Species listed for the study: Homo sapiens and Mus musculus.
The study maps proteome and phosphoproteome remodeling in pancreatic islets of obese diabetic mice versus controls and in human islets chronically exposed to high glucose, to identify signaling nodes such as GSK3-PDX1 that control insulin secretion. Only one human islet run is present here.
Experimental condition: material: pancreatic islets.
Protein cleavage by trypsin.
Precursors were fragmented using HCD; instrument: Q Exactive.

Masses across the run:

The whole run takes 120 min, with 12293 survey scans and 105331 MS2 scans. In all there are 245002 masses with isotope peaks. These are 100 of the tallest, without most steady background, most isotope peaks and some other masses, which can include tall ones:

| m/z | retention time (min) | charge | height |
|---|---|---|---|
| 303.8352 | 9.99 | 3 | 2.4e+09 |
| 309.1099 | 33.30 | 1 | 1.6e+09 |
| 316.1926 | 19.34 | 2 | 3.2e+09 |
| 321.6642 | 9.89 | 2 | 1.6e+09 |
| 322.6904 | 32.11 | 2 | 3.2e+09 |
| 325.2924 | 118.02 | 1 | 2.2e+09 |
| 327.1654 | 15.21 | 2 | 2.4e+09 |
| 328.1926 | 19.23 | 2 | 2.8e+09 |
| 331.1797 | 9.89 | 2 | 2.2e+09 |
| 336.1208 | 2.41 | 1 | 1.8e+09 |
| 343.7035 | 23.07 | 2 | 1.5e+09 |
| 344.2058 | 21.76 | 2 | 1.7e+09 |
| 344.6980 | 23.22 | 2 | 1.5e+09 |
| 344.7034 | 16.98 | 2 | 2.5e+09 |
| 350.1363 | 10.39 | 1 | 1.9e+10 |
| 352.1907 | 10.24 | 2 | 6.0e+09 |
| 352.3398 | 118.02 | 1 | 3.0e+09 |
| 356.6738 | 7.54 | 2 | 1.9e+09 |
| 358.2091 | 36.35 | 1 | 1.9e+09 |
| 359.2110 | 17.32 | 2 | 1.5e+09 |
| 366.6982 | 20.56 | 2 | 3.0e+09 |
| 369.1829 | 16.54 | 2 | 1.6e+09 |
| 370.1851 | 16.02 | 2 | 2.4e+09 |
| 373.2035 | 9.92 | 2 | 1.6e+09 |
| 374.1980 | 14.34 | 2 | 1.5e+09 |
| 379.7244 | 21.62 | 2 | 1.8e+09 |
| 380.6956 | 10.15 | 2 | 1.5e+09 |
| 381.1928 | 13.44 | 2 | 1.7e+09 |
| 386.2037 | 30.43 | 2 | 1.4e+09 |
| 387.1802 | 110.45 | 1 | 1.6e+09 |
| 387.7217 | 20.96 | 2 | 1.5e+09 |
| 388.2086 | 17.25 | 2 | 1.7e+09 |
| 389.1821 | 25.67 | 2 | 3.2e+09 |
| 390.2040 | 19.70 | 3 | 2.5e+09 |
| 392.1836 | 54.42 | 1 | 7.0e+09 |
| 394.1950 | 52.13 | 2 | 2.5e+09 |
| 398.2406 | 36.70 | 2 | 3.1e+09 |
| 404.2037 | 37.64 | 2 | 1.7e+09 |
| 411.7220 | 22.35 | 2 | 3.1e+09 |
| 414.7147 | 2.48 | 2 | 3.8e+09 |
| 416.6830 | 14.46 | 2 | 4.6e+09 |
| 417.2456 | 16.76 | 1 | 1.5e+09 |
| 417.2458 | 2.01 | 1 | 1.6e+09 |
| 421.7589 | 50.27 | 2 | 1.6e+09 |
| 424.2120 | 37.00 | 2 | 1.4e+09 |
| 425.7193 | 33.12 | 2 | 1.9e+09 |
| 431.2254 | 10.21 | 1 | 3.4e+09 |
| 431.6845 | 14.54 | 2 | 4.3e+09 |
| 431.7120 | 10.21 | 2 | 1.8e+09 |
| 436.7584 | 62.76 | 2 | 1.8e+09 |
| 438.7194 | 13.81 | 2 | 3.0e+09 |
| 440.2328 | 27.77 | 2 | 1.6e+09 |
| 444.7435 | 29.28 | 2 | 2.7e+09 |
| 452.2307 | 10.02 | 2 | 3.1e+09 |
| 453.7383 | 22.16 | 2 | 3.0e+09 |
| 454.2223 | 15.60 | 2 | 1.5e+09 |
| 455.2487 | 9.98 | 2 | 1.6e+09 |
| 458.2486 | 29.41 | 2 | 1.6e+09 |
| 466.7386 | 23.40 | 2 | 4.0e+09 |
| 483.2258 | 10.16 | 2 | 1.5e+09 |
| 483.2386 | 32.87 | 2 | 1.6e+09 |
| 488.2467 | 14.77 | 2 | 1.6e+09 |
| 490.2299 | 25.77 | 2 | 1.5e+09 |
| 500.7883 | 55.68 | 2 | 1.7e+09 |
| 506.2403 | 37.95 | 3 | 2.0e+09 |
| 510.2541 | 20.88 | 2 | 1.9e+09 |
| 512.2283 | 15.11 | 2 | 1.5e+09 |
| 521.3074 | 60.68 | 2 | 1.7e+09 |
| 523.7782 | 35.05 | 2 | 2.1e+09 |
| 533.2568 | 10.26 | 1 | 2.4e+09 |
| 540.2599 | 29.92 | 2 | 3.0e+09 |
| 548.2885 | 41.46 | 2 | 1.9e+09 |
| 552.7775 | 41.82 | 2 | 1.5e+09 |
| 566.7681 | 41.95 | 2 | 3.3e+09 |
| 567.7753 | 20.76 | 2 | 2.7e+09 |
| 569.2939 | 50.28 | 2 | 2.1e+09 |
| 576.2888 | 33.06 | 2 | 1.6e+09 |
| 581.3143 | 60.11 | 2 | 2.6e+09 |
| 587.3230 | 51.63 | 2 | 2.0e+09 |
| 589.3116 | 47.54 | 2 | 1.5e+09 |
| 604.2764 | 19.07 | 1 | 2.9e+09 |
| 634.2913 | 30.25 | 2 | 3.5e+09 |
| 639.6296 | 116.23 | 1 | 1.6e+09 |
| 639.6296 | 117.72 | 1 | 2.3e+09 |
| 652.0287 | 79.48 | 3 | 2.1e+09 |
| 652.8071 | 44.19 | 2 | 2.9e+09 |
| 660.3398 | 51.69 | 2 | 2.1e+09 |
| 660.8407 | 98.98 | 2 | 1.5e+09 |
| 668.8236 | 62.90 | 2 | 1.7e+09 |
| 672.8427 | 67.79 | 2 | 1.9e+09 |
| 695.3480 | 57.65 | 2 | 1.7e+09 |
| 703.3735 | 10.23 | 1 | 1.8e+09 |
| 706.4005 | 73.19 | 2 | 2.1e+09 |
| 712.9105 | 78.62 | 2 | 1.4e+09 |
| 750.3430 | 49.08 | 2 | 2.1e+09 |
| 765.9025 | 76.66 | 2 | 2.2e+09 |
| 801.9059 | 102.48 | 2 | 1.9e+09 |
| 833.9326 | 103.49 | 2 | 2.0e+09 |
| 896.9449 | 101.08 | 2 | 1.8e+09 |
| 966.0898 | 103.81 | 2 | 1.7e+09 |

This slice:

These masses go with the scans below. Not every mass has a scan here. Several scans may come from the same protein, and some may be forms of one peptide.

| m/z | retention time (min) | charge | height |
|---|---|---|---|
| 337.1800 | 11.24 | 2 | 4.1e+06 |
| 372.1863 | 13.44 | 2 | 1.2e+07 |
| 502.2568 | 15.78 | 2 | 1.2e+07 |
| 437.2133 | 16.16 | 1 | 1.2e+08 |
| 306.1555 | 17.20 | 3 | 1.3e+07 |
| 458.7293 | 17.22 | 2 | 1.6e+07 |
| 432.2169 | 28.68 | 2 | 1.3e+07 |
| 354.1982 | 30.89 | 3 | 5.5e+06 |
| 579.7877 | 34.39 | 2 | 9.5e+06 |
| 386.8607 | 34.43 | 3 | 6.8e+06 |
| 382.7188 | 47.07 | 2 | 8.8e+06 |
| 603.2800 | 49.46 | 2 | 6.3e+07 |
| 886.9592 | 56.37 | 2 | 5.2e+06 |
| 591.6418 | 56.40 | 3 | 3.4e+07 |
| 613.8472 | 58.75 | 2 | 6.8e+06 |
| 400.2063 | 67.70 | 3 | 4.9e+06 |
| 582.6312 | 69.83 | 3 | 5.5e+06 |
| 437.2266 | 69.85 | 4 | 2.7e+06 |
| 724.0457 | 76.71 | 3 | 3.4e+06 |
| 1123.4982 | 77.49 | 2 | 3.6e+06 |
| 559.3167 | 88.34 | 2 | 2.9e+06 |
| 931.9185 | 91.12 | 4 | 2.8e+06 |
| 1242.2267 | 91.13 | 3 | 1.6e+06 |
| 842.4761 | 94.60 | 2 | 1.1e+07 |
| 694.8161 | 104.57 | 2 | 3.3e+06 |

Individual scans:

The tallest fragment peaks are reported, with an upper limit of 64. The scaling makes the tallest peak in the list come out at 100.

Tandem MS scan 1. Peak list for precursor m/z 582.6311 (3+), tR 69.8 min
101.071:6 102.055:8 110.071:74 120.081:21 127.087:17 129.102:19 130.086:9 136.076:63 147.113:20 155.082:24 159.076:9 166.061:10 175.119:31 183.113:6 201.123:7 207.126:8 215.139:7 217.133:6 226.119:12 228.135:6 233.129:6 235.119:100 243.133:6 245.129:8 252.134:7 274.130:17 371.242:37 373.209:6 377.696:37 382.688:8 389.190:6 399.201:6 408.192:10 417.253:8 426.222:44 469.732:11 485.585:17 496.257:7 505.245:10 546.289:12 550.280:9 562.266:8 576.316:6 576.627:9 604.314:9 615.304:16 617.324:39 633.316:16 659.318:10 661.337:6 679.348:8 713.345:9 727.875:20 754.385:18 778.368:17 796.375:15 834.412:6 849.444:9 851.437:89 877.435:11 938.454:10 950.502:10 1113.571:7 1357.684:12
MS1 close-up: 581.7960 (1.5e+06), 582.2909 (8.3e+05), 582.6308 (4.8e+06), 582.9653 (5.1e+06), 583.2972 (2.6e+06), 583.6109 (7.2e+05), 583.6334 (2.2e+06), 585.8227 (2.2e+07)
Ranking:
- HPGPPFYVPHAEIER	firm
From: Thiopurine S-methyltransferase (TPMT, P51580)
What each peak is:
y1: 175.119
y4: 546.289
y5: 617.324
y6: 754.385
y6++: 377.696
y7: 851.437
y7++: 426.222
y8: 950.502
y9: 1113.571
y11: 1357.684
y11++: 679.348
y12++: 727.875
y12+++: 485.585
b2: 235.119
b4: 389.190
b6: 633.316
b7: 796.375
y7-NH3: 834.412
b3-H2O: 274.130
b6-H2O: 615.304
b7-H2O: 778.368
b8-H2O: 877.435
a2: 207.126
parent-H2O+++: 576.627
internal-PG-CO: 127.087
internal-PG: 155.082
internal-EI-CO: 215.139
internal-PF-CO: 217.133
internal-EI: 243.133
internal-PF: 245.129
internal-PGP: 252.134
internal-GPPF: 399.201
internal-PFY: 408.192
internal-PGPPF: 496.257
internal-PPFY: 505.245
internal-PPFYV: 604.314
internal-PGPPFY: 659.318
imm E: 102.055
imm H: 110.071
imm F: 120.081
imm Y: 136.076

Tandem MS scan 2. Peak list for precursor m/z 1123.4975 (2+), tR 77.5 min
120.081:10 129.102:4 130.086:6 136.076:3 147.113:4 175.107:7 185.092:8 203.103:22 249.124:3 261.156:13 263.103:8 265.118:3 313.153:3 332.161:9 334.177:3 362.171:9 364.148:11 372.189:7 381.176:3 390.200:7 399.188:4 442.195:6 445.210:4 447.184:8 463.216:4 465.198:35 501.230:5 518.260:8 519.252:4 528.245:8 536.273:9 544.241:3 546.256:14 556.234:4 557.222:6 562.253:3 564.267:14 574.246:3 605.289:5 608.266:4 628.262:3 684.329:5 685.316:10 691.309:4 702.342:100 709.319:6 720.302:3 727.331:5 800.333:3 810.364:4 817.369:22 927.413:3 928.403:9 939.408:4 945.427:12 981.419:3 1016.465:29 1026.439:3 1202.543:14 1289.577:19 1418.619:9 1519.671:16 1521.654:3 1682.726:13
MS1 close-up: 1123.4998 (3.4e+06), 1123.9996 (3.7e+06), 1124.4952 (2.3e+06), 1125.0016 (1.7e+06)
Ranking:
- TTFDVYTESWAQDPSQENK	firm
From: Bile salt-activated lipase (CEL, P19835)
What each peak is:
y1: 147.113
y2: 261.156
y3: 390.200
y4: 518.260
y5: 605.289
y6: 702.342
y7: 817.369
y8: 945.427
y9: 1016.465
y10: 1202.543
y11: 1289.577
y12: 1418.619
y13: 1519.671
y14: 1682.726
b2: 203.103
b4: 465.198
b5: 564.267
b6: 727.331
y1-H2O: 129.102
y1-NH3: 130.086
y3-H2O: 372.189
y4-NH3: 501.230
y6-H2O: 684.329
y6-NH3: 685.316
y8-H2O: 927.413
y8-NH3: 928.403
b2-H2O: 185.092
b3-H2O: 332.161
b4-H2O: 447.184
b5-H2O: 546.256
b6-H2O: 709.319
b7-H2O: 810.364
b8-H2O: 939.408
b9-H2O: 1026.439
a2: 175.107
a5: 536.273
internal-TF: 249.124
internal-FD: 263.103
internal-YT: 265.118
internal-PSQ: 313.153
internal-FDV: 362.171
internal-TFD: 364.148
internal-PSQE: 442.195
internal-TFDV: 463.216
internal-PSQEN: 556.234
imm F: 120.081
imm Y: 136.076

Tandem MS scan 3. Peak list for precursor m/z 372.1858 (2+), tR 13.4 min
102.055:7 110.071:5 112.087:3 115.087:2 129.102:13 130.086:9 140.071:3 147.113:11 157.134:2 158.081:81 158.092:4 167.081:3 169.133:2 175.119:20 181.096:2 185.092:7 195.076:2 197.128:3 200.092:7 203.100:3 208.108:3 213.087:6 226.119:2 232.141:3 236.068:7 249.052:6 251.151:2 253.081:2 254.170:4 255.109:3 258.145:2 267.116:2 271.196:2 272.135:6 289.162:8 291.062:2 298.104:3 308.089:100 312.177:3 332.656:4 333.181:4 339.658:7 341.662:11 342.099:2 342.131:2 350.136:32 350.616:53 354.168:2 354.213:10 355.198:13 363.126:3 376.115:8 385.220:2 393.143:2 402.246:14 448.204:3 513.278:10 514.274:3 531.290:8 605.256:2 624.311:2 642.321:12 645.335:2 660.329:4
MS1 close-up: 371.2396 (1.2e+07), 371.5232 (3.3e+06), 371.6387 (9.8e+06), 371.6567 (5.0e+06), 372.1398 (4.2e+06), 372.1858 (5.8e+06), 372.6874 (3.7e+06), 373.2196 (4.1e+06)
Ranking:
- TE[Dehydrated]EAVGR	fair
- T[Dehydrated]EEAVGR	speculative
From: Serine/threonine-protein phosphatase 6 regulatory subunit 2 (PPP6R2, O75170)
What each peak is, assuming the first:
y1: 175.119
y2: 232.141
y4: 402.246
y5: 531.290
y6: 642.321
b2: 213.087
b3: 342.131
y1-NH3: 158.092
y4-NH3: 385.220
y5-H2O: 513.278
y6-H2O: 624.311
b2-H2O: 195.076
a2: 185.092
imm E: 102.055
imm R-NH3: 112.087

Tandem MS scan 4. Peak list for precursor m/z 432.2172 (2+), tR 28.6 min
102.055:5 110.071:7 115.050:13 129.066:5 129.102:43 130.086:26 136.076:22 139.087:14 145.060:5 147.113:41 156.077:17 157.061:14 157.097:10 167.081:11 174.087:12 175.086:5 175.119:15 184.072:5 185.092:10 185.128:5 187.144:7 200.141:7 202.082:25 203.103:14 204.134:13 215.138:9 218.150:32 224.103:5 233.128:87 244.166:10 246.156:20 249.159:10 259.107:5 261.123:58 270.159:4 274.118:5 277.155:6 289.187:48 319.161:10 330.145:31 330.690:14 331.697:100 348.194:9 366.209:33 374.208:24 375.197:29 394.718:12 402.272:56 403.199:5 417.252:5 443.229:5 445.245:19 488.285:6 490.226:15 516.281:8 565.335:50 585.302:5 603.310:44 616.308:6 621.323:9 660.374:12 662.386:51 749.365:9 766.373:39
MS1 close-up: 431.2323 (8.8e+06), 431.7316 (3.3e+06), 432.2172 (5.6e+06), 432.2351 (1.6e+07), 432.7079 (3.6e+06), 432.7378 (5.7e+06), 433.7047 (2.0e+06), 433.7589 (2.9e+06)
Ranking:
- PYIDEAR	firm
From: Carboxymethylenebutenolidase homolog (CMBL, Q96DG6)
What each peak is:
y1: 175.119
y2: 246.156
y3: 375.197
y4: 490.226
y5: 603.310
y6: 766.373
b2: 261.123
b3: 374.208
y5-H2O: 585.302
a2: 233.128
imm E: 102.055
imm Y: 136.076

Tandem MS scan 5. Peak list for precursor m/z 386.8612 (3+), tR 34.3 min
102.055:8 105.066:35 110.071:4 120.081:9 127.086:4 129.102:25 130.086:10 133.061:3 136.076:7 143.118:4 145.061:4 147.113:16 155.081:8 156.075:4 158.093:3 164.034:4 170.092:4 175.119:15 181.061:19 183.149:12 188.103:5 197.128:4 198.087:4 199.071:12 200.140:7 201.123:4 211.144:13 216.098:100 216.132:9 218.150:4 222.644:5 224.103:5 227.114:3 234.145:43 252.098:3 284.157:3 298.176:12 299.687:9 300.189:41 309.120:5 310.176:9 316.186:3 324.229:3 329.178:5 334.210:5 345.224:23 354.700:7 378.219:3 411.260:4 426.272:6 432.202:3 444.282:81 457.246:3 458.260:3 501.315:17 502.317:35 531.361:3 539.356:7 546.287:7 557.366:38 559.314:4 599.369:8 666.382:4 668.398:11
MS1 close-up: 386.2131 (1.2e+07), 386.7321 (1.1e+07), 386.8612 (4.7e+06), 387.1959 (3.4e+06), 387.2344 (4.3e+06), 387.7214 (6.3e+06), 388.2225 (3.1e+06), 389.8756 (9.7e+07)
Ranking:
- KVTEEDFYK	good
From: Bile salt-activated lipase (CEL, P19835)
What each peak is:
y1: 147.113
y2: 310.176
y3: 457.246
b4: 458.260
y1-H2O: 129.102
y1-NH3: 130.086
b2-NH3: 211.144
imm E: 102.055
imm F: 120.081
imm Y: 136.076

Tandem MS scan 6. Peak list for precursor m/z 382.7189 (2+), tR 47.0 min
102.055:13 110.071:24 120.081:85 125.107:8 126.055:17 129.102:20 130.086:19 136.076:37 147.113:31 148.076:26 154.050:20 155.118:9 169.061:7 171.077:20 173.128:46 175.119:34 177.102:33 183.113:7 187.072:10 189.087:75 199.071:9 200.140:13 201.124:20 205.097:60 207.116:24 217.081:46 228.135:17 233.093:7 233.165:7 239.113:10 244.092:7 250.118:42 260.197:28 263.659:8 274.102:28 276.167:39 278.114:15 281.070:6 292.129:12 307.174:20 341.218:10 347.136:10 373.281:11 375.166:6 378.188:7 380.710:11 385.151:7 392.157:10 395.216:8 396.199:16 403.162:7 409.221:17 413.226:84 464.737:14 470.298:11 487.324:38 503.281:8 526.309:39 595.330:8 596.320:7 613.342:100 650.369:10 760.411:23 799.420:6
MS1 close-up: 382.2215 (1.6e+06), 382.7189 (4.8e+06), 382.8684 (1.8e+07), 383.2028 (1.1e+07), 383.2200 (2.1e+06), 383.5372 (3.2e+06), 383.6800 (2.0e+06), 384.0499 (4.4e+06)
Ranking:
- FSGTKPK	speculative
From: 2-hydroxyacylsphingosine 1-beta-galactosyltransferase (Ugt8, Q64676, Mus musculus), if the peptide is right
What each peak is:
y1: 147.113
b3: 292.129
y1-H2O: 129.102
y1-NH3: 130.086
b4-H2O: 375.166
a2: 207.116
imm F: 120.081
Apparently also in the isolation window: LSEGFSIHTR, charge 3, m/z 382.87; its peaks: y1 175.119, b2 201.124, y2 276.167, y3 413.226, y4 526.309, y5 613.342, y6 760.411

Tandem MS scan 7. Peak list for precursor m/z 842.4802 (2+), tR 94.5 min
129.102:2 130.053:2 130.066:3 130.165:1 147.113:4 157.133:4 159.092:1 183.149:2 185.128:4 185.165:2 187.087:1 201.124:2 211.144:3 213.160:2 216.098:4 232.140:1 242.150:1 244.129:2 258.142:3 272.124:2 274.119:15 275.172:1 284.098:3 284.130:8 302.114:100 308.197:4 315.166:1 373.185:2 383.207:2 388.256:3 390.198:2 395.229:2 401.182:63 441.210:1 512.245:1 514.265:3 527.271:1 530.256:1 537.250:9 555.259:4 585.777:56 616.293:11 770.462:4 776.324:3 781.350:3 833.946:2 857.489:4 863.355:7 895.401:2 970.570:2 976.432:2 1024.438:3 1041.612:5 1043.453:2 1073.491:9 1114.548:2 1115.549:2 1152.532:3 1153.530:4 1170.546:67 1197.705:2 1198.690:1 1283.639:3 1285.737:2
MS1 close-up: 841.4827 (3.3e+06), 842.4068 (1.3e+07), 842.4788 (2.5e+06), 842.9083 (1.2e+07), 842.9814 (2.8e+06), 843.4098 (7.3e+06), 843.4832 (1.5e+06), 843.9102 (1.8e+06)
Ranking:
- AISQSGVALSPWVIQK	good
From: Bile salt-activated lipase (CEL, P19835)
What each peak is:
y1: 147.113
y2: 275.172
y3: 388.256
y6: 770.462
y7: 857.489
y8: 970.570
y9: 1041.612
y11: 1197.705
b2: 185.128
y1-H2O: 129.102
y2-NH3: 258.142
a2: 157.133
imm W: 159.092
Apparently also in the isolation window: DWVIPPISC[Carbamidomethyl]PENEK, charge 2, m/z 842.41; its peaks: b2 302.114, y3 390.198, b3 401.182, b4 514.265, y5 616.293, y6 776.324, y7 863.355, y9 1073.491, y10 1170.546, y11 1283.639

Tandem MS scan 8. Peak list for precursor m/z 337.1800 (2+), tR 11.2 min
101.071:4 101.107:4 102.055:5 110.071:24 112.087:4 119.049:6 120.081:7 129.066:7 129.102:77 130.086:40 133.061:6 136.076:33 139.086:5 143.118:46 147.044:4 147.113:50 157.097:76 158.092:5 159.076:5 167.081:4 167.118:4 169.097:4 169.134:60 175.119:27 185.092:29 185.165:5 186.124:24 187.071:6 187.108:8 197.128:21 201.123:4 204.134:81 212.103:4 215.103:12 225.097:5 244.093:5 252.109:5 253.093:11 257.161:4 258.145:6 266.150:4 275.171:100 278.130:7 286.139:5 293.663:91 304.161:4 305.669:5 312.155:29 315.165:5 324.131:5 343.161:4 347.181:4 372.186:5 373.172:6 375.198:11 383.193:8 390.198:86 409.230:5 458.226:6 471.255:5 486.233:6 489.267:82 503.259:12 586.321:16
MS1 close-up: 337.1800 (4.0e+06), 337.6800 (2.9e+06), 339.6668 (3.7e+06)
Ranking:
- SPVDAGK	firm
From: Carboxymethylenebutenolidase homolog (CMBL, Q96DG6)
What each peak is:
y1: 147.113
y2: 204.134
y3: 275.171
y4: 390.198
y5: 489.267
y6: 586.321
y6++: 293.663
b2: 185.092
y1-H2O: 129.102
y1-NH3: 130.086
y2-H2O: 186.124
y2-NH3: 187.108
y3-H2O: 257.161
y3-NH3: 258.145
y4-H2O: 372.186
y4-NH3: 373.172
y5-H2O: 471.255
b2-H2O: 167.081
b3-H2O: 266.150
a2: 157.097
internal-AG-CO: 101.071
internal-AG: 129.066
internal-DA-CO: 159.076
internal-PV-CO: 169.134
internal-DA: 187.071
internal-PV: 197.128
internal-VD: 215.103
internal-DAG: 244.093
internal-VDA: 286.139
internal-PVD: 312.155
internal-VDAG: 343.161
internal-PVDA: 383.193
imm K: 101.107

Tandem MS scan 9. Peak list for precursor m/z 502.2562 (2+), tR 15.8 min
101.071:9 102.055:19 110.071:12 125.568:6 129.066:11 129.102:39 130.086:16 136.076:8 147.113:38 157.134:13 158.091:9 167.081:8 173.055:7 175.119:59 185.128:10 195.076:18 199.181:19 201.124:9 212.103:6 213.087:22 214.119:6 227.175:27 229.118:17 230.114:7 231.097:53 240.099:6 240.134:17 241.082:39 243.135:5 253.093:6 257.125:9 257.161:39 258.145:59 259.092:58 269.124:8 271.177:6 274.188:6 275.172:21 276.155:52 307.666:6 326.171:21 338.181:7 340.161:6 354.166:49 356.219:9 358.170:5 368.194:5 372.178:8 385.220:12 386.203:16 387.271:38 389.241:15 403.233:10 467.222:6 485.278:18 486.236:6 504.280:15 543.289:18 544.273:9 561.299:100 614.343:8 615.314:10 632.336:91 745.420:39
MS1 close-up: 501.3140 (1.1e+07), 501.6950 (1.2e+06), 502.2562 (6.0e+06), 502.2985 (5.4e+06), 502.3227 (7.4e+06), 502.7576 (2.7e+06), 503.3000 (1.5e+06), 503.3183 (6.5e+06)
Ranking:
- EELAGTQQK	firm
From: Kinesin light chain 2 (KLC2, Q9H0B6)
What each peak is:
y1: 147.113
y2: 275.172
y3: 403.233
y4: 504.280
y5: 561.299
y6: 632.336
y7: 745.420
b2: 259.092
b3: 372.178
y1-H2O: 129.102
y1-NH3: 130.086
y2-H2O: 257.161
y2-NH3: 258.145
y3-H2O: 385.220
y3-NH3: 386.203
y5-H2O: 543.289
y5-NH3: 544.273
y6-NH3: 615.314
y6-H2O++: 307.666
b2-H2O: 241.082
b3-H2O: 354.166
a1: 102.055
a2: 231.097
internal-AG: 129.066
internal-LA-CO: 157.134
internal-LA: 185.128
internal-TQ-H2O: 212.103
internal-TQ: 230.114
internal-EL: 243.135
internal-QQ: 257.125
internal-TQQ-H2O: 340.161
internal-TQQ: 358.170
imm Q: 101.071

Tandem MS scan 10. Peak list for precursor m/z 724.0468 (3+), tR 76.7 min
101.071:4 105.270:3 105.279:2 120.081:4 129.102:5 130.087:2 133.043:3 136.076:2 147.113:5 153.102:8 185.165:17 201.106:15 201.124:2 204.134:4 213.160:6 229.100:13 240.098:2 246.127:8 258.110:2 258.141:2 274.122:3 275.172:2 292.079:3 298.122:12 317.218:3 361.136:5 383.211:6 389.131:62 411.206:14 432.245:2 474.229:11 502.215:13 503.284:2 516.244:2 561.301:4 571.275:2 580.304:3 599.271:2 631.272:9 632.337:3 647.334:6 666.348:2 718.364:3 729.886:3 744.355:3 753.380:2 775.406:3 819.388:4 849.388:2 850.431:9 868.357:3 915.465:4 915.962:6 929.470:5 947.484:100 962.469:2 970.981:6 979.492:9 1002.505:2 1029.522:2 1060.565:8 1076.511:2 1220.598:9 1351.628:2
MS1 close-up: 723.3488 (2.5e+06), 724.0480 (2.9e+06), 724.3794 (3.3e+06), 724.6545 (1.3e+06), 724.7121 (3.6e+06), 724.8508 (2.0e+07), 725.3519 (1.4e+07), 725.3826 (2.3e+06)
Against scan 9, this peptide measures about 1166.62 Da heavier. Shared peaks include scan 9's y1, y2, y5 and y6.
Ranking:
- LVQENQWLREELAGTQQK	good
From: Kinesin light chain 2 (KLC2, Q9H0B6)
What each peak is:
y1: 147.113
y2: 275.172
y5: 561.301
y6: 632.337
y10++: 580.304
y12++: 729.886
y15++: 915.465
y16++: 979.492
b2: 213.160
y1-H2O: 129.102
y1-NH3: 130.087
y2-NH3: 258.141
y16-NH3++: 970.981
a2: 185.165
parent-NH3+++: 718.364
imm Q: 101.071
y15++ 13C: 915.962

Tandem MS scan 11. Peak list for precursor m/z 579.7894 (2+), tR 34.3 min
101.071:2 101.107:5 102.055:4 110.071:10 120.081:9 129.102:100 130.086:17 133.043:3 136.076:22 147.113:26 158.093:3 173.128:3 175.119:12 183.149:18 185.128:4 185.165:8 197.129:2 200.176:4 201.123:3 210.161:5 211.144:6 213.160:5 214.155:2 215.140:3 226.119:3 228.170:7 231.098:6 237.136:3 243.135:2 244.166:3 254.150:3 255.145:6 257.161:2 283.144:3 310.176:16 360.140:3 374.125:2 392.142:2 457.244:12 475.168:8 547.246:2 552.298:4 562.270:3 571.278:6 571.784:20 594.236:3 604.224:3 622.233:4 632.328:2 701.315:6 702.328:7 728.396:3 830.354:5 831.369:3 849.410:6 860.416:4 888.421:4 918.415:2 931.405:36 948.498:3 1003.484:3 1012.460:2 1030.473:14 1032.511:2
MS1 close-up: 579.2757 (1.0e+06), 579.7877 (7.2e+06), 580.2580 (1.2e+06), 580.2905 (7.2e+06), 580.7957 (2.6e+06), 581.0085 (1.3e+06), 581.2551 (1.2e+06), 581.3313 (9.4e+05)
Same neutral mass as scan 5, in a different charge state and at about the same time. Recurring here: that scan's y1, y2 and y3.
Ranking:
- KVTEEDFYK	firm
From: Bile salt-activated lipase (CEL, P19835)
What each peak is:
y1: 147.113
y2: 310.176
y3: 457.244
y5: 701.315
y6: 830.354
y7: 931.405
y8: 1030.473
b2: 228.170
b6: 702.328
b8: 1012.460
y1-H2O: 129.102
y1-NH3: 130.086
b2-H2O: 210.161
b2-NH3: 211.144
a1: 101.107
a2: 200.176
parent-NH3++: 571.278
internal-VT-CO: 173.128
internal-VT: 201.123
internal-TE: 231.098
internal-TEE: 360.140
internal-EDF: 392.142
internal-TEED: 475.168
imm E: 102.055
imm F: 120.081
imm Y: 136.076

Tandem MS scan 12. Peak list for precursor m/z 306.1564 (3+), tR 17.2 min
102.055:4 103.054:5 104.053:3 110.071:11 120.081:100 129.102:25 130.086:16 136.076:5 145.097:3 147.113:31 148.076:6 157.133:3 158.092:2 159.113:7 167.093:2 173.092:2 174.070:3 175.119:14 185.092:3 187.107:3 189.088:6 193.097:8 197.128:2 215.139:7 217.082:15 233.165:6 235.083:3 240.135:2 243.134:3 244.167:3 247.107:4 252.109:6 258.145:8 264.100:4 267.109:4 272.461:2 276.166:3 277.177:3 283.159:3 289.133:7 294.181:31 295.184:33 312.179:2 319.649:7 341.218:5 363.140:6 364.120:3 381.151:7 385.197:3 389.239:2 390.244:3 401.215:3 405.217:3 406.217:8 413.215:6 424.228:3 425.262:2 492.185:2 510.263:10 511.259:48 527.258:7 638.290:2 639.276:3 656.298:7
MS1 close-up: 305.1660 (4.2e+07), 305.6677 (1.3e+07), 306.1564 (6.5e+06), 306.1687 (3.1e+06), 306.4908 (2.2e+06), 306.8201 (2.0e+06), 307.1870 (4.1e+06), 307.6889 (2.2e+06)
Ranking:
- FLENHEK	firm
From: Pre-mRNA-processing factor 40 homolog A (PRPF40A, O75400)
What each peak is:
y1: 147.113
y3: 413.215
y4: 527.258
y5: 656.298
y6++: 385.197
y1-H2O: 129.102
y1-NH3: 130.086
y2-H2O: 258.145
y5-H2O: 638.290
y5-NH3: 639.276
y5-H2O++: 319.649
a2: 233.165
internal-ENH-H2O: 363.140
internal-ENH: 381.151
imm E: 102.055
imm H: 110.071
imm F: 120.081

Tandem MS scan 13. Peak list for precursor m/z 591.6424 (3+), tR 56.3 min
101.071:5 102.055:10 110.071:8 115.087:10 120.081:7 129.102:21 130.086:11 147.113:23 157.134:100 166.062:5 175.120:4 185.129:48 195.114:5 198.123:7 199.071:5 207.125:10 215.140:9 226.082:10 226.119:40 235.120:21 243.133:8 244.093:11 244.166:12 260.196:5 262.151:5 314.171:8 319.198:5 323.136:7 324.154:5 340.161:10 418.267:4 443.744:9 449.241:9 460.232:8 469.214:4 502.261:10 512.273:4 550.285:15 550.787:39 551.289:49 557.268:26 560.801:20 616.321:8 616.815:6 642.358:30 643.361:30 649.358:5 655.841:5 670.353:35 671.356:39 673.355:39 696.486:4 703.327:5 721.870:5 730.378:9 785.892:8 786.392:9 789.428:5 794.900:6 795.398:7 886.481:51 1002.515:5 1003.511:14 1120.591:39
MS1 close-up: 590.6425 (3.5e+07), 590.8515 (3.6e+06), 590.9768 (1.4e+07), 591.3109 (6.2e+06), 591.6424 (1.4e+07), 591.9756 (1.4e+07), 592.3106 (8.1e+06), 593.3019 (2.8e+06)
Ranking:
- ALENPQPHPGWQGTLK	firm
From: Bile salt-activated lipase (CEL, P19835)
What each peak is:
y1: 147.113
y2: 260.196
y4: 418.267
y7: 789.428
y8: 886.481
y8++: 443.744
y9++: 512.273
y10: 1120.591
y10++: 560.801
y12++: 673.355
y13++: 730.378
y14++: 794.900
b2: 185.129
b3: 314.171
y1-H2O: 129.102
y1-NH3: 130.086
y11-NH3++: 616.321
y13-NH3++: 721.870
y14-H2O++: 785.892
y14-NH3++: 786.392
a2: 157.134
internal-PQ-CO: 198.123
internal-PH-CO: 207.125
internal-TL: 215.140
internal-EN-H2O: 226.082
internal-PQ: 226.119
internal-PH: 235.120
internal-LE: 243.133
internal-EN: 244.093
internal-NPQ: 340.161
internal-PQPH: 460.232
imm Q: 101.071
imm E: 102.055
imm H: 110.071
y14++ 13C: 795.398
Apparently also in the isolation window: DREVGIPPEQSLETAK, charge 3, m/z 590.31; its peaks: y3 319.198, b5 557.268, b6 670.353, y9 1002.515

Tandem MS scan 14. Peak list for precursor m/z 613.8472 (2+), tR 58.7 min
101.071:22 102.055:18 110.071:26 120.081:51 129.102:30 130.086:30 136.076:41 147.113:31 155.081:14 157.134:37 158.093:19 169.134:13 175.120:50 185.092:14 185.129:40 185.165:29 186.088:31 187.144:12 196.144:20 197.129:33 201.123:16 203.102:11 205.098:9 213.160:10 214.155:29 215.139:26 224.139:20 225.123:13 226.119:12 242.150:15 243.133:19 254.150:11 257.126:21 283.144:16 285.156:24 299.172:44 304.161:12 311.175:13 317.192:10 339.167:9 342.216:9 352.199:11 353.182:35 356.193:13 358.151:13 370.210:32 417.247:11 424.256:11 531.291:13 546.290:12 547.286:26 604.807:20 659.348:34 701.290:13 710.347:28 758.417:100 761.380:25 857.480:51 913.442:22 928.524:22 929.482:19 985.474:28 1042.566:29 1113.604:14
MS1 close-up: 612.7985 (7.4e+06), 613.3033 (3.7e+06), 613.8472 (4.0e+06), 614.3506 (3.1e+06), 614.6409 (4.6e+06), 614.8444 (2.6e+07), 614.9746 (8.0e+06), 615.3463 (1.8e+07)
Ranking:
- IANAVVQNLER	firm
From: Serine/threonine-protein phosphatase 6 regulatory subunit 2 (PPP6R2, O75170)
What each peak is:
y1: 175.120
y2: 304.161
y3: 417.247
y4: 531.291
y5: 659.348
y6: 758.417
y7: 857.480
y8: 928.524
y9: 1042.566
y10: 1113.604
b2: 185.129
b3: 299.172
b4: 370.210
y1-NH3: 158.093
b4-H2O: 352.199
b4-NH3: 353.182
a2: 157.134
a4: 342.216
internal-ANA: 257.126
internal-NAV: 285.156
internal-QNL: 356.193
imm Q: 101.071
imm E: 102.055

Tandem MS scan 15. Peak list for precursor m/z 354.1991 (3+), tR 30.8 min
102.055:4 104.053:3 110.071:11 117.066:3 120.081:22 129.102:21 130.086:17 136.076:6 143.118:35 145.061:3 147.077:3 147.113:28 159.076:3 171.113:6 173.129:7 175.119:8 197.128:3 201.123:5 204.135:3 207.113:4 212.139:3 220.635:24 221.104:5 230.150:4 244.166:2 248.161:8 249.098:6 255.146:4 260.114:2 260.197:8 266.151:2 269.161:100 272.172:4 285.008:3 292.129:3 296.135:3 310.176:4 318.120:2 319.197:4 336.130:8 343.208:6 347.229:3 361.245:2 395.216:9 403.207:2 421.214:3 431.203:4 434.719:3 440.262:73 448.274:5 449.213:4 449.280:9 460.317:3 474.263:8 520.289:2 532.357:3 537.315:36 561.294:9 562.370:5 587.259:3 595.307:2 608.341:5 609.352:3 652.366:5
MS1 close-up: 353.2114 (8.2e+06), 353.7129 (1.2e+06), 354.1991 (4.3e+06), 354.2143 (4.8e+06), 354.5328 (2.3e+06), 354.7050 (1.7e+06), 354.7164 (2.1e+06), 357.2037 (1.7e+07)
Ranking:
- LGTHYQITK	firm
From: Protein O-glucosyltransferase 1 (POGLUT1, Q8NBL1)
What each peak is:
y1: 147.113
y2: 248.161
y3: 361.245
y5: 652.366
y6++: 395.216
b2: 171.113
y1-H2O: 129.102
y1-NH3: 130.086
y2-H2O: 230.150
a2: 143.118
a3: 244.166
internal-GTH: 296.135
imm H: 110.071
imm Y: 136.076

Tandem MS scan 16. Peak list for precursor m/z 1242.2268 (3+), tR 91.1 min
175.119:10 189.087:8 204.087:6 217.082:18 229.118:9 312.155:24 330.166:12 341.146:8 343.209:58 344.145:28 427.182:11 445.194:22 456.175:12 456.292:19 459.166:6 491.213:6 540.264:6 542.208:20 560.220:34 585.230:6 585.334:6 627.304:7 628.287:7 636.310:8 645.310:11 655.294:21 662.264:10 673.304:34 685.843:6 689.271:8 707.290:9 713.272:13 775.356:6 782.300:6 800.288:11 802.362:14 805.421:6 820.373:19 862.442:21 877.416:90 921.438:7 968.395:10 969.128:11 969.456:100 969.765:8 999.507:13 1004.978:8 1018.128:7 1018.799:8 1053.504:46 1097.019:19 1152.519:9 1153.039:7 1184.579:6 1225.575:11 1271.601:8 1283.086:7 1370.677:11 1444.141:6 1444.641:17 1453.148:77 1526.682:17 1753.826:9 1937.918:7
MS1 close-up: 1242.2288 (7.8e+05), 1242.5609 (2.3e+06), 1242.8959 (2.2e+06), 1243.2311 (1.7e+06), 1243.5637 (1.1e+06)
Ranking:
- DTLDDLFPNEDEQSPAPSPGGGDVSGQHGGYEIPAR	firm
From: Kinesin light chain 2 (KLC2, Q9H0B6)
What each peak is:
y1: 175.119
y3: 343.209
y4: 456.292
y5: 585.334
y7: 805.421
y8: 862.442
y9: 999.507
y11: 1184.579
y12++: 636.310
y13: 1370.677
y13++: 685.843
y18: 1753.826
y18++: 877.416
y20: 1937.918
y20++: 969.456
y21++: 1004.978
y22++: 1053.504
y23++: 1097.019
y25++: 1225.575
y26++: 1283.086
y29++: 1453.148
y30++: 1526.682
b2: 217.082
b3: 330.166
b4: 445.194
b5: 560.220
b6: 673.304
b7: 820.373
y12-H2O++: 627.304
y29-H2O++: 1444.141
y29-NH3++: 1444.641
b3-H2O: 312.155
b4-H2O: 427.182
b5-H2O: 542.208
b6-H2O: 655.294
b7-H2O: 802.362
a2: 189.087
a6: 645.310
internal-LD: 229.118
internal-PNE: 341.146
internal-LDD: 344.145
internal-PNED: 456.175
internal-DDLF: 491.213
internal-PNEDEQ: 713.272

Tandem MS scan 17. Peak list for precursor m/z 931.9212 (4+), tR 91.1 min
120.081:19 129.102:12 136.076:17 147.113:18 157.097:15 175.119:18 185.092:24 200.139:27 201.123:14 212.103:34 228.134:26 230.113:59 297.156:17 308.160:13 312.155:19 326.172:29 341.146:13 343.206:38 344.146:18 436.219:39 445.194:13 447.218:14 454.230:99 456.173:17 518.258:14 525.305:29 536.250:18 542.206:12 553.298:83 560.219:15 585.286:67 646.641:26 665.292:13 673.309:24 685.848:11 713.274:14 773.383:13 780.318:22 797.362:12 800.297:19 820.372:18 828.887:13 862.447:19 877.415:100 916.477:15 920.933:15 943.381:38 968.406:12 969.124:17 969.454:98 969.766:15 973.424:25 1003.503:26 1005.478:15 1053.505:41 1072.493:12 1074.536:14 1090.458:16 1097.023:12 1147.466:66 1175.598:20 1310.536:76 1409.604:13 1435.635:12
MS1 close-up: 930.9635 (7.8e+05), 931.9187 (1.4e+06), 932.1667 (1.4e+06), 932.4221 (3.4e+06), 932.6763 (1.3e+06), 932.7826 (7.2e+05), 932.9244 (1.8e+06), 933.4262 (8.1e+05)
Same neutral mass as scan 16, at another charge and at about the same time. Recurring here: scan 16's y1, y3, y8, y13++, y18++, y20++, y22++ and y23++.
Ranking:
- DTLDDLFPNEDEQSPAPSPGGGDVSGQHGGYEIPAR	good
From: Kinesin light chain 2 (KLC2, Q9H0B6)
What each peak is:
y1: 175.119
y3: 343.206
y8: 862.447
y13++: 685.848
y17++: 828.887
y18++: 877.415
y18+++: 585.286
y19++: 920.933
y20++: 969.454
y20+++: 646.641
y22++: 1053.505
y23++: 1097.023
b4: 445.194
b5: 560.219
b6: 673.309
b7: 820.372
b3-H2O: 312.155
b5-H2O: 542.206
internal-PGG: 212.103
internal-PNE: 341.146
internal-LDD: 344.146
internal-PNED: 456.173
internal-PNEDEQ: 713.274
imm F: 120.081
imm Y: 136.076

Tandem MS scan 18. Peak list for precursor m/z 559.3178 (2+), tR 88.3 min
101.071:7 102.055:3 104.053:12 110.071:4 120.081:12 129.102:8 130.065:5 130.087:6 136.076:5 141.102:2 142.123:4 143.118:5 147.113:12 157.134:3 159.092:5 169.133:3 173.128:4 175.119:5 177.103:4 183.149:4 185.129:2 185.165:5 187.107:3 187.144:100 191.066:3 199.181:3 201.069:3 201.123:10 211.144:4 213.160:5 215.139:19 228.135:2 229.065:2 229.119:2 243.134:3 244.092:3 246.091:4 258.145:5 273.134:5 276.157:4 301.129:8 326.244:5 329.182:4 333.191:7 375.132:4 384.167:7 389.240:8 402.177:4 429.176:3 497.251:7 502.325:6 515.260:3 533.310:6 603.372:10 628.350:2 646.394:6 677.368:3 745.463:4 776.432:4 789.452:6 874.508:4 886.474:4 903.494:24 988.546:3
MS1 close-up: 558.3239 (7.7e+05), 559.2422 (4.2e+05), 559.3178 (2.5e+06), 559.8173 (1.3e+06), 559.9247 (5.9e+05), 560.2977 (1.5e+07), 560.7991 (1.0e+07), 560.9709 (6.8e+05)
Ranking:
- TINWTLLEK	firm
From: Protein kinase C delta type (PRKCD, Q05655)
What each peak is:
y1: 147.113
y2: 276.157
y3: 389.240
y4: 502.325
y5: 603.372
y6: 789.452
y7: 903.494
b2: 215.139
b3: 329.182
b4: 515.260
y1-H2O: 129.102
y1-NH3: 130.087
y2-H2O: 258.145
y7-NH3: 886.474
b4-H2O: 497.251
a2: 187.144
internal-IN: 228.135
internal-LE: 243.134
internal-NW-CO: 273.134
internal-NW: 301.129
internal-NWT-H2O: 384.167
internal-NWT: 402.177
imm E: 102.055
imm W: 159.092
Apparently also in the isolation window: MNEVISLWK, charge 2, m/z 560.30; its peaks: b2 246.091, y2 333.191, b3 375.132, y4 533.310, y5 646.394, y6 745.463, y7 874.508, y8 988.546

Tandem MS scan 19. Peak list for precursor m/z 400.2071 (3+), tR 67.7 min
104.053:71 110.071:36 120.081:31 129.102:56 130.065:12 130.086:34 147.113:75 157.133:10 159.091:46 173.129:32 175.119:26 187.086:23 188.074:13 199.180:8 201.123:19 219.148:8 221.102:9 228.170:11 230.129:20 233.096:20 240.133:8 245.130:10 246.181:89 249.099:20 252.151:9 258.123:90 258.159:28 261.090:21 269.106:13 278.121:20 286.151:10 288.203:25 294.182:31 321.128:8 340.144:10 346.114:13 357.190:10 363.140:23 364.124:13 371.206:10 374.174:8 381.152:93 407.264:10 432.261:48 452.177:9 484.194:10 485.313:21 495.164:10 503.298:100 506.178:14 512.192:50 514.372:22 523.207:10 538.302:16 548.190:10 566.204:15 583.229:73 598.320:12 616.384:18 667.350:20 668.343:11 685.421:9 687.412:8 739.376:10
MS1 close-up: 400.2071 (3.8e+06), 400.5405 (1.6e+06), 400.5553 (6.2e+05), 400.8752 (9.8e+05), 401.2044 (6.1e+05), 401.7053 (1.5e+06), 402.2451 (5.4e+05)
Ranking:
- DQHMAIAWVK	firm
From: Bile salt-activated lipase (CEL, P19835)
What each peak is:
y1: 147.113
y2: 246.181
y3: 432.261
y4: 503.298
y4++: 252.151
y5: 616.384
b3: 381.152
b4: 512.192
b5: 583.229
y1-H2O: 129.102
y1-NH3: 130.086
y2-H2O: 228.170
b3-H2O: 363.140
b3-NH3: 364.124
b4-NH3: 495.164
b5-NH3: 566.204
b6-NH3++: 340.144
a4: 484.194
internal-AW-CO: 230.129
internal-AW: 258.123
internal-HM: 269.106
internal-AWV: 357.190
internal-IAW: 371.206
imm M: 104.053
imm H: 110.071
imm W: 159.091

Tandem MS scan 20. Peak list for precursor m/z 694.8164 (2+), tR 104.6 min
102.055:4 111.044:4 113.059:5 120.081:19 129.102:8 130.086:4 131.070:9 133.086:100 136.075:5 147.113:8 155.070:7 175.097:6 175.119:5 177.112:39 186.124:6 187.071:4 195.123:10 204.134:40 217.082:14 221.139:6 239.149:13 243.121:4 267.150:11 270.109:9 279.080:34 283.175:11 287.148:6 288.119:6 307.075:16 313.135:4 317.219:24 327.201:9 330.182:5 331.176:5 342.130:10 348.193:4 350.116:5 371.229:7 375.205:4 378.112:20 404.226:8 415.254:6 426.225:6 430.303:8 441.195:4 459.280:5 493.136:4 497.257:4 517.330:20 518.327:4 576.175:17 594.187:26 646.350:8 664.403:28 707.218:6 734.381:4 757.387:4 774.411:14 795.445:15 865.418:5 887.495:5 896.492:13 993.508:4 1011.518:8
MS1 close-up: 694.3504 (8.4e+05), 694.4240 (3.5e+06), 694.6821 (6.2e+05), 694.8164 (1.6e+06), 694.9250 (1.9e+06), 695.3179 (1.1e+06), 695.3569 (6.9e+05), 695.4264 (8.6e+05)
Ranking:
- C[Pyro-carbamidomethyl]YADTMFSLLGK	fair
From: Thiopurine S-methyltransferase (TPMT, P51580), if the peptide is right
What each peak is:
y1: 147.113
y2: 204.134
y3: 317.219
y4: 430.303
y5: 517.330
y6: 664.403
y7: 795.445
y8: 896.492
y9: 1011.518
b2: 307.075
b3: 378.112
b4: 493.136
b5: 594.187
y1-H2O: 129.102
y1-NH3: 130.086
y2-H2O: 186.124
y9-H2O: 993.508
y9-H2O++: 497.257
b5-H2O: 576.175
b6-H2O: 707.218
a2: 279.080
a3: 350.116
internal-AD: 187.071
internal-DT: 217.082
internal-ADT-H2O: 270.109
internal-ADT: 288.119
internal-FSL-H2O: 330.182
internal-FSL: 348.193
internal-SLLG: 371.229
imm F: 120.081
imm Y: 136.075

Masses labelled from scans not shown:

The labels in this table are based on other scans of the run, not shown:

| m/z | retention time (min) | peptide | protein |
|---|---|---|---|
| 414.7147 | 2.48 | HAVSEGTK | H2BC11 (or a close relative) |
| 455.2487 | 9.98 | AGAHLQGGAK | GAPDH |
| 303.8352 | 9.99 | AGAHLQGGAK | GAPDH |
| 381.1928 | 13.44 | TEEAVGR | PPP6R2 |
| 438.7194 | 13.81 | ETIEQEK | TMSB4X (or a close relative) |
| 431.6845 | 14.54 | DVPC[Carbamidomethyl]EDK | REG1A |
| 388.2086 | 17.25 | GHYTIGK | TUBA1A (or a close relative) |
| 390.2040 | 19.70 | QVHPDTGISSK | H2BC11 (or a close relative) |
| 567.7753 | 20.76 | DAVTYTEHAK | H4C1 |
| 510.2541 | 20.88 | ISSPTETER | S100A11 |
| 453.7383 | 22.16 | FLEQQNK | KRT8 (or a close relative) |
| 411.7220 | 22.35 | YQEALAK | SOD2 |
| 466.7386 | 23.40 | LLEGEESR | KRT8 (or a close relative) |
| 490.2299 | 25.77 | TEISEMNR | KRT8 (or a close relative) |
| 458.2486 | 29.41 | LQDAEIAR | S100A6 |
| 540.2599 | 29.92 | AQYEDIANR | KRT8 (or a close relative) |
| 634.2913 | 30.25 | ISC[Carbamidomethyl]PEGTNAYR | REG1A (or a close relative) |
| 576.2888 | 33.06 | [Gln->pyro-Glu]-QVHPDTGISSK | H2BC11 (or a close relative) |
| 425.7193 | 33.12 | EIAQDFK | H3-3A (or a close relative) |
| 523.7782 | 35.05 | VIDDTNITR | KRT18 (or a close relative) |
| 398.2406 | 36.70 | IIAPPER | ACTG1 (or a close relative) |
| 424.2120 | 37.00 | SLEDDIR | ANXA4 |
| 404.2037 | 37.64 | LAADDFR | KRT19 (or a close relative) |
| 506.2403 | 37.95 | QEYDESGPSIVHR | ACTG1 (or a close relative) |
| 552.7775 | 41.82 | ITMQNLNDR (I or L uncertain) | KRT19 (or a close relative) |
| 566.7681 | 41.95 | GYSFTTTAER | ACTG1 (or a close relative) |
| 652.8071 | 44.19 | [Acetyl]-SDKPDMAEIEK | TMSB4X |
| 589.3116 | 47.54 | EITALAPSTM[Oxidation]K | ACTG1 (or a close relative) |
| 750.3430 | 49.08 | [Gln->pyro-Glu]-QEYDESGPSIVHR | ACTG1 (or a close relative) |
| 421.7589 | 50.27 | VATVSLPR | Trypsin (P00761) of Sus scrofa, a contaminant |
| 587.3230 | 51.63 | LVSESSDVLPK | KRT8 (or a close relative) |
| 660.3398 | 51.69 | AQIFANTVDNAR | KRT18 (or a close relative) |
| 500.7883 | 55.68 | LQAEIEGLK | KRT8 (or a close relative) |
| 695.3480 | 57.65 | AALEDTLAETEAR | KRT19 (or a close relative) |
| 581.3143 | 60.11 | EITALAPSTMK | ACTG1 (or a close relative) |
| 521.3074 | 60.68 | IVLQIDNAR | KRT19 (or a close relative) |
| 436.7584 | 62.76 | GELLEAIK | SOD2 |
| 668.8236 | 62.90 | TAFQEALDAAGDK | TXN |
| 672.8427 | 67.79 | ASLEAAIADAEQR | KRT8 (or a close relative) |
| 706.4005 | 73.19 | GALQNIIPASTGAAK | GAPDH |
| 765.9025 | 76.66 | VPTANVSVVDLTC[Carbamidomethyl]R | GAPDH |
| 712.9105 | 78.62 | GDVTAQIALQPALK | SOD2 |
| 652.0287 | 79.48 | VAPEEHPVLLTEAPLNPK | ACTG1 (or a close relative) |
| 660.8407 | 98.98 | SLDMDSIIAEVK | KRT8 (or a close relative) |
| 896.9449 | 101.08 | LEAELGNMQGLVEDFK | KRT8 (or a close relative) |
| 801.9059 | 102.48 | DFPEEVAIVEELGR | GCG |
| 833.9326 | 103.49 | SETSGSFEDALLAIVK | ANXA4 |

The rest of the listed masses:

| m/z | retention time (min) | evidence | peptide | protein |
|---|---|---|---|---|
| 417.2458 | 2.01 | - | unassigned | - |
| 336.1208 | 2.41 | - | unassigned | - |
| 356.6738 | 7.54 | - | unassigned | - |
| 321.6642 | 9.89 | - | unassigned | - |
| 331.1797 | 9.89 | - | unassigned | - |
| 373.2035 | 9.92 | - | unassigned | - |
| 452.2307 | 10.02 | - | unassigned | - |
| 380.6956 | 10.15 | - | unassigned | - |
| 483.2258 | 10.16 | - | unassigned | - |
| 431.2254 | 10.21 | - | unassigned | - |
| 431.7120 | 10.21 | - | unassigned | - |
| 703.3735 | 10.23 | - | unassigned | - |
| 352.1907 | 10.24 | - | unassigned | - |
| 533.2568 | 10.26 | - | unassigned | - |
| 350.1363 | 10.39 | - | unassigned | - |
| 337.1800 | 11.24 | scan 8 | SPVDAGK | CMBL |
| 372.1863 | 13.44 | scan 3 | TE[Dehydrated]EAVGR (site uncertain) | PPP6R2 |
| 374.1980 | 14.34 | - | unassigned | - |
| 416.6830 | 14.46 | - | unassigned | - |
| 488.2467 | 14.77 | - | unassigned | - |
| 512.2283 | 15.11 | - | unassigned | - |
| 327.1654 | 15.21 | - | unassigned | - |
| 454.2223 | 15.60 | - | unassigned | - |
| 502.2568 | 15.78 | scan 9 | EELAGTQQK | KLC2 |
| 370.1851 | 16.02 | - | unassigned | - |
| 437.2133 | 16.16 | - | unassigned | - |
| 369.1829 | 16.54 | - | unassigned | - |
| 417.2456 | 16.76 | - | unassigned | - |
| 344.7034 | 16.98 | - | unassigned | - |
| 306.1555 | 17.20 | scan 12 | FLENHEK | PRPF40A |
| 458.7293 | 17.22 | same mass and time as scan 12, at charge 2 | FLENHEK | PRPF40A |
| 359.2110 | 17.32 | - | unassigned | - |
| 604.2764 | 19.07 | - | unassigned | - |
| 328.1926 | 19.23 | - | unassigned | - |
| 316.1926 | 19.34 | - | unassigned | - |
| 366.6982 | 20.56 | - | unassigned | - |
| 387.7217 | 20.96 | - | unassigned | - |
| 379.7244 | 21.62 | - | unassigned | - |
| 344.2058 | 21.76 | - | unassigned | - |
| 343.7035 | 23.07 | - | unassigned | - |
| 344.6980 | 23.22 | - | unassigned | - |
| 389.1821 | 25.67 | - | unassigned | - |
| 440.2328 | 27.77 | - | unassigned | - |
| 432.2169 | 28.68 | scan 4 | PYIDEAR | CMBL |
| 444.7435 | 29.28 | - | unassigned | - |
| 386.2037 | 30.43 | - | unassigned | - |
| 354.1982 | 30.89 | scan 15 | LGTHYQITK | POGLUT1 |
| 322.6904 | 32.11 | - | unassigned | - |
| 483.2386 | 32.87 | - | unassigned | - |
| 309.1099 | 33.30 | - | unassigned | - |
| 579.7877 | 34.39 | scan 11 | KVTEEDFYK | CEL |
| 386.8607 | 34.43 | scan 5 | KVTEEDFYK | CEL |
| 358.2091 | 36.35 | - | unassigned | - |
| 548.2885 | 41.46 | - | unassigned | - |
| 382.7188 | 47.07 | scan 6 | FSGTKPK (only a guess) | Ugt8, if the peptide is right |
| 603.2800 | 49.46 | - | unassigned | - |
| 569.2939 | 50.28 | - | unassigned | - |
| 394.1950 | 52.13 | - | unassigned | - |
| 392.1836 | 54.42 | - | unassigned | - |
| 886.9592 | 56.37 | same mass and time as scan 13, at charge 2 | ALENPQPHPGWQGTLK | CEL |
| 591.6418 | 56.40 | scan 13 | ALENPQPHPGWQGTLK | CEL |
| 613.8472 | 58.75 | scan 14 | IANAVVQNLER | PPP6R2 |
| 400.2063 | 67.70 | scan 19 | DQHMAIAWVK | CEL |
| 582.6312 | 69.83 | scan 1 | HPGPPFYVPHAEIER | TPMT |
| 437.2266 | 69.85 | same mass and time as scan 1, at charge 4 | HPGPPFYVPHAEIER | TPMT |
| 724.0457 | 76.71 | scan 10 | LVQENQWLREELAGTQQK | KLC2 |
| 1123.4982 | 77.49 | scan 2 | TTFDVYTESWAQDPSQENK | CEL |
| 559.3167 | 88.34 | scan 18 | TINWTLLEK | PRKCD |
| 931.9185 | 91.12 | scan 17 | DTLDDLFPNEDEQSPAPSPGGGDVSGQHGGYEIPAR | KLC2 |
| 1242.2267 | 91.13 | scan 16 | DTLDDLFPNEDEQSPAPSPGGGDVSGQHGGYEIPAR | KLC2 |
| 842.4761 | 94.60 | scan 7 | AISQSGVALSPWVIQK | CEL |
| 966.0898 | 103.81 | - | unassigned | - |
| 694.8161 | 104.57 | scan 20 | C[Pyro-carbamidomethyl]YADTMFSLLGK (uncertain) | TPMT, if the peptide is right |
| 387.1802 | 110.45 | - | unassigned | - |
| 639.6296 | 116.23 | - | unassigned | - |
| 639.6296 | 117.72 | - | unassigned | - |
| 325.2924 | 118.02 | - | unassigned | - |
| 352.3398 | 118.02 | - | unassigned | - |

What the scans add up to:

- Scans 2, 5, 7, 11, 13 and 19: 5 peptides of Bile salt-activated lipase (CEL, P19835). These scans cover residues 61-76, 186-195, 236-251, 358-366 and 382-400 of its 753 residues.
- Scans 3 and 14: 2 peptides of Serine/threonine-protein phosphatase 6 regulatory subunit 2 (PPP6R2, O75170). These scans cover residues 483-493 and 861-867 of its 966 residues.
- Scans 4 and 8: 2 peptides of Carboxymethylenebutenolidase homolog (CMBL, Q96DG6). These scans cover residues 37-43 and 228-234 of its 245 residues.
- Scans 9, 10, 16 and 17: 3 peptides of Kinesin light chain 2 (KLC2, Q9H0B6). These scans cover residues 102-119 and 162-197 of its 622 residues.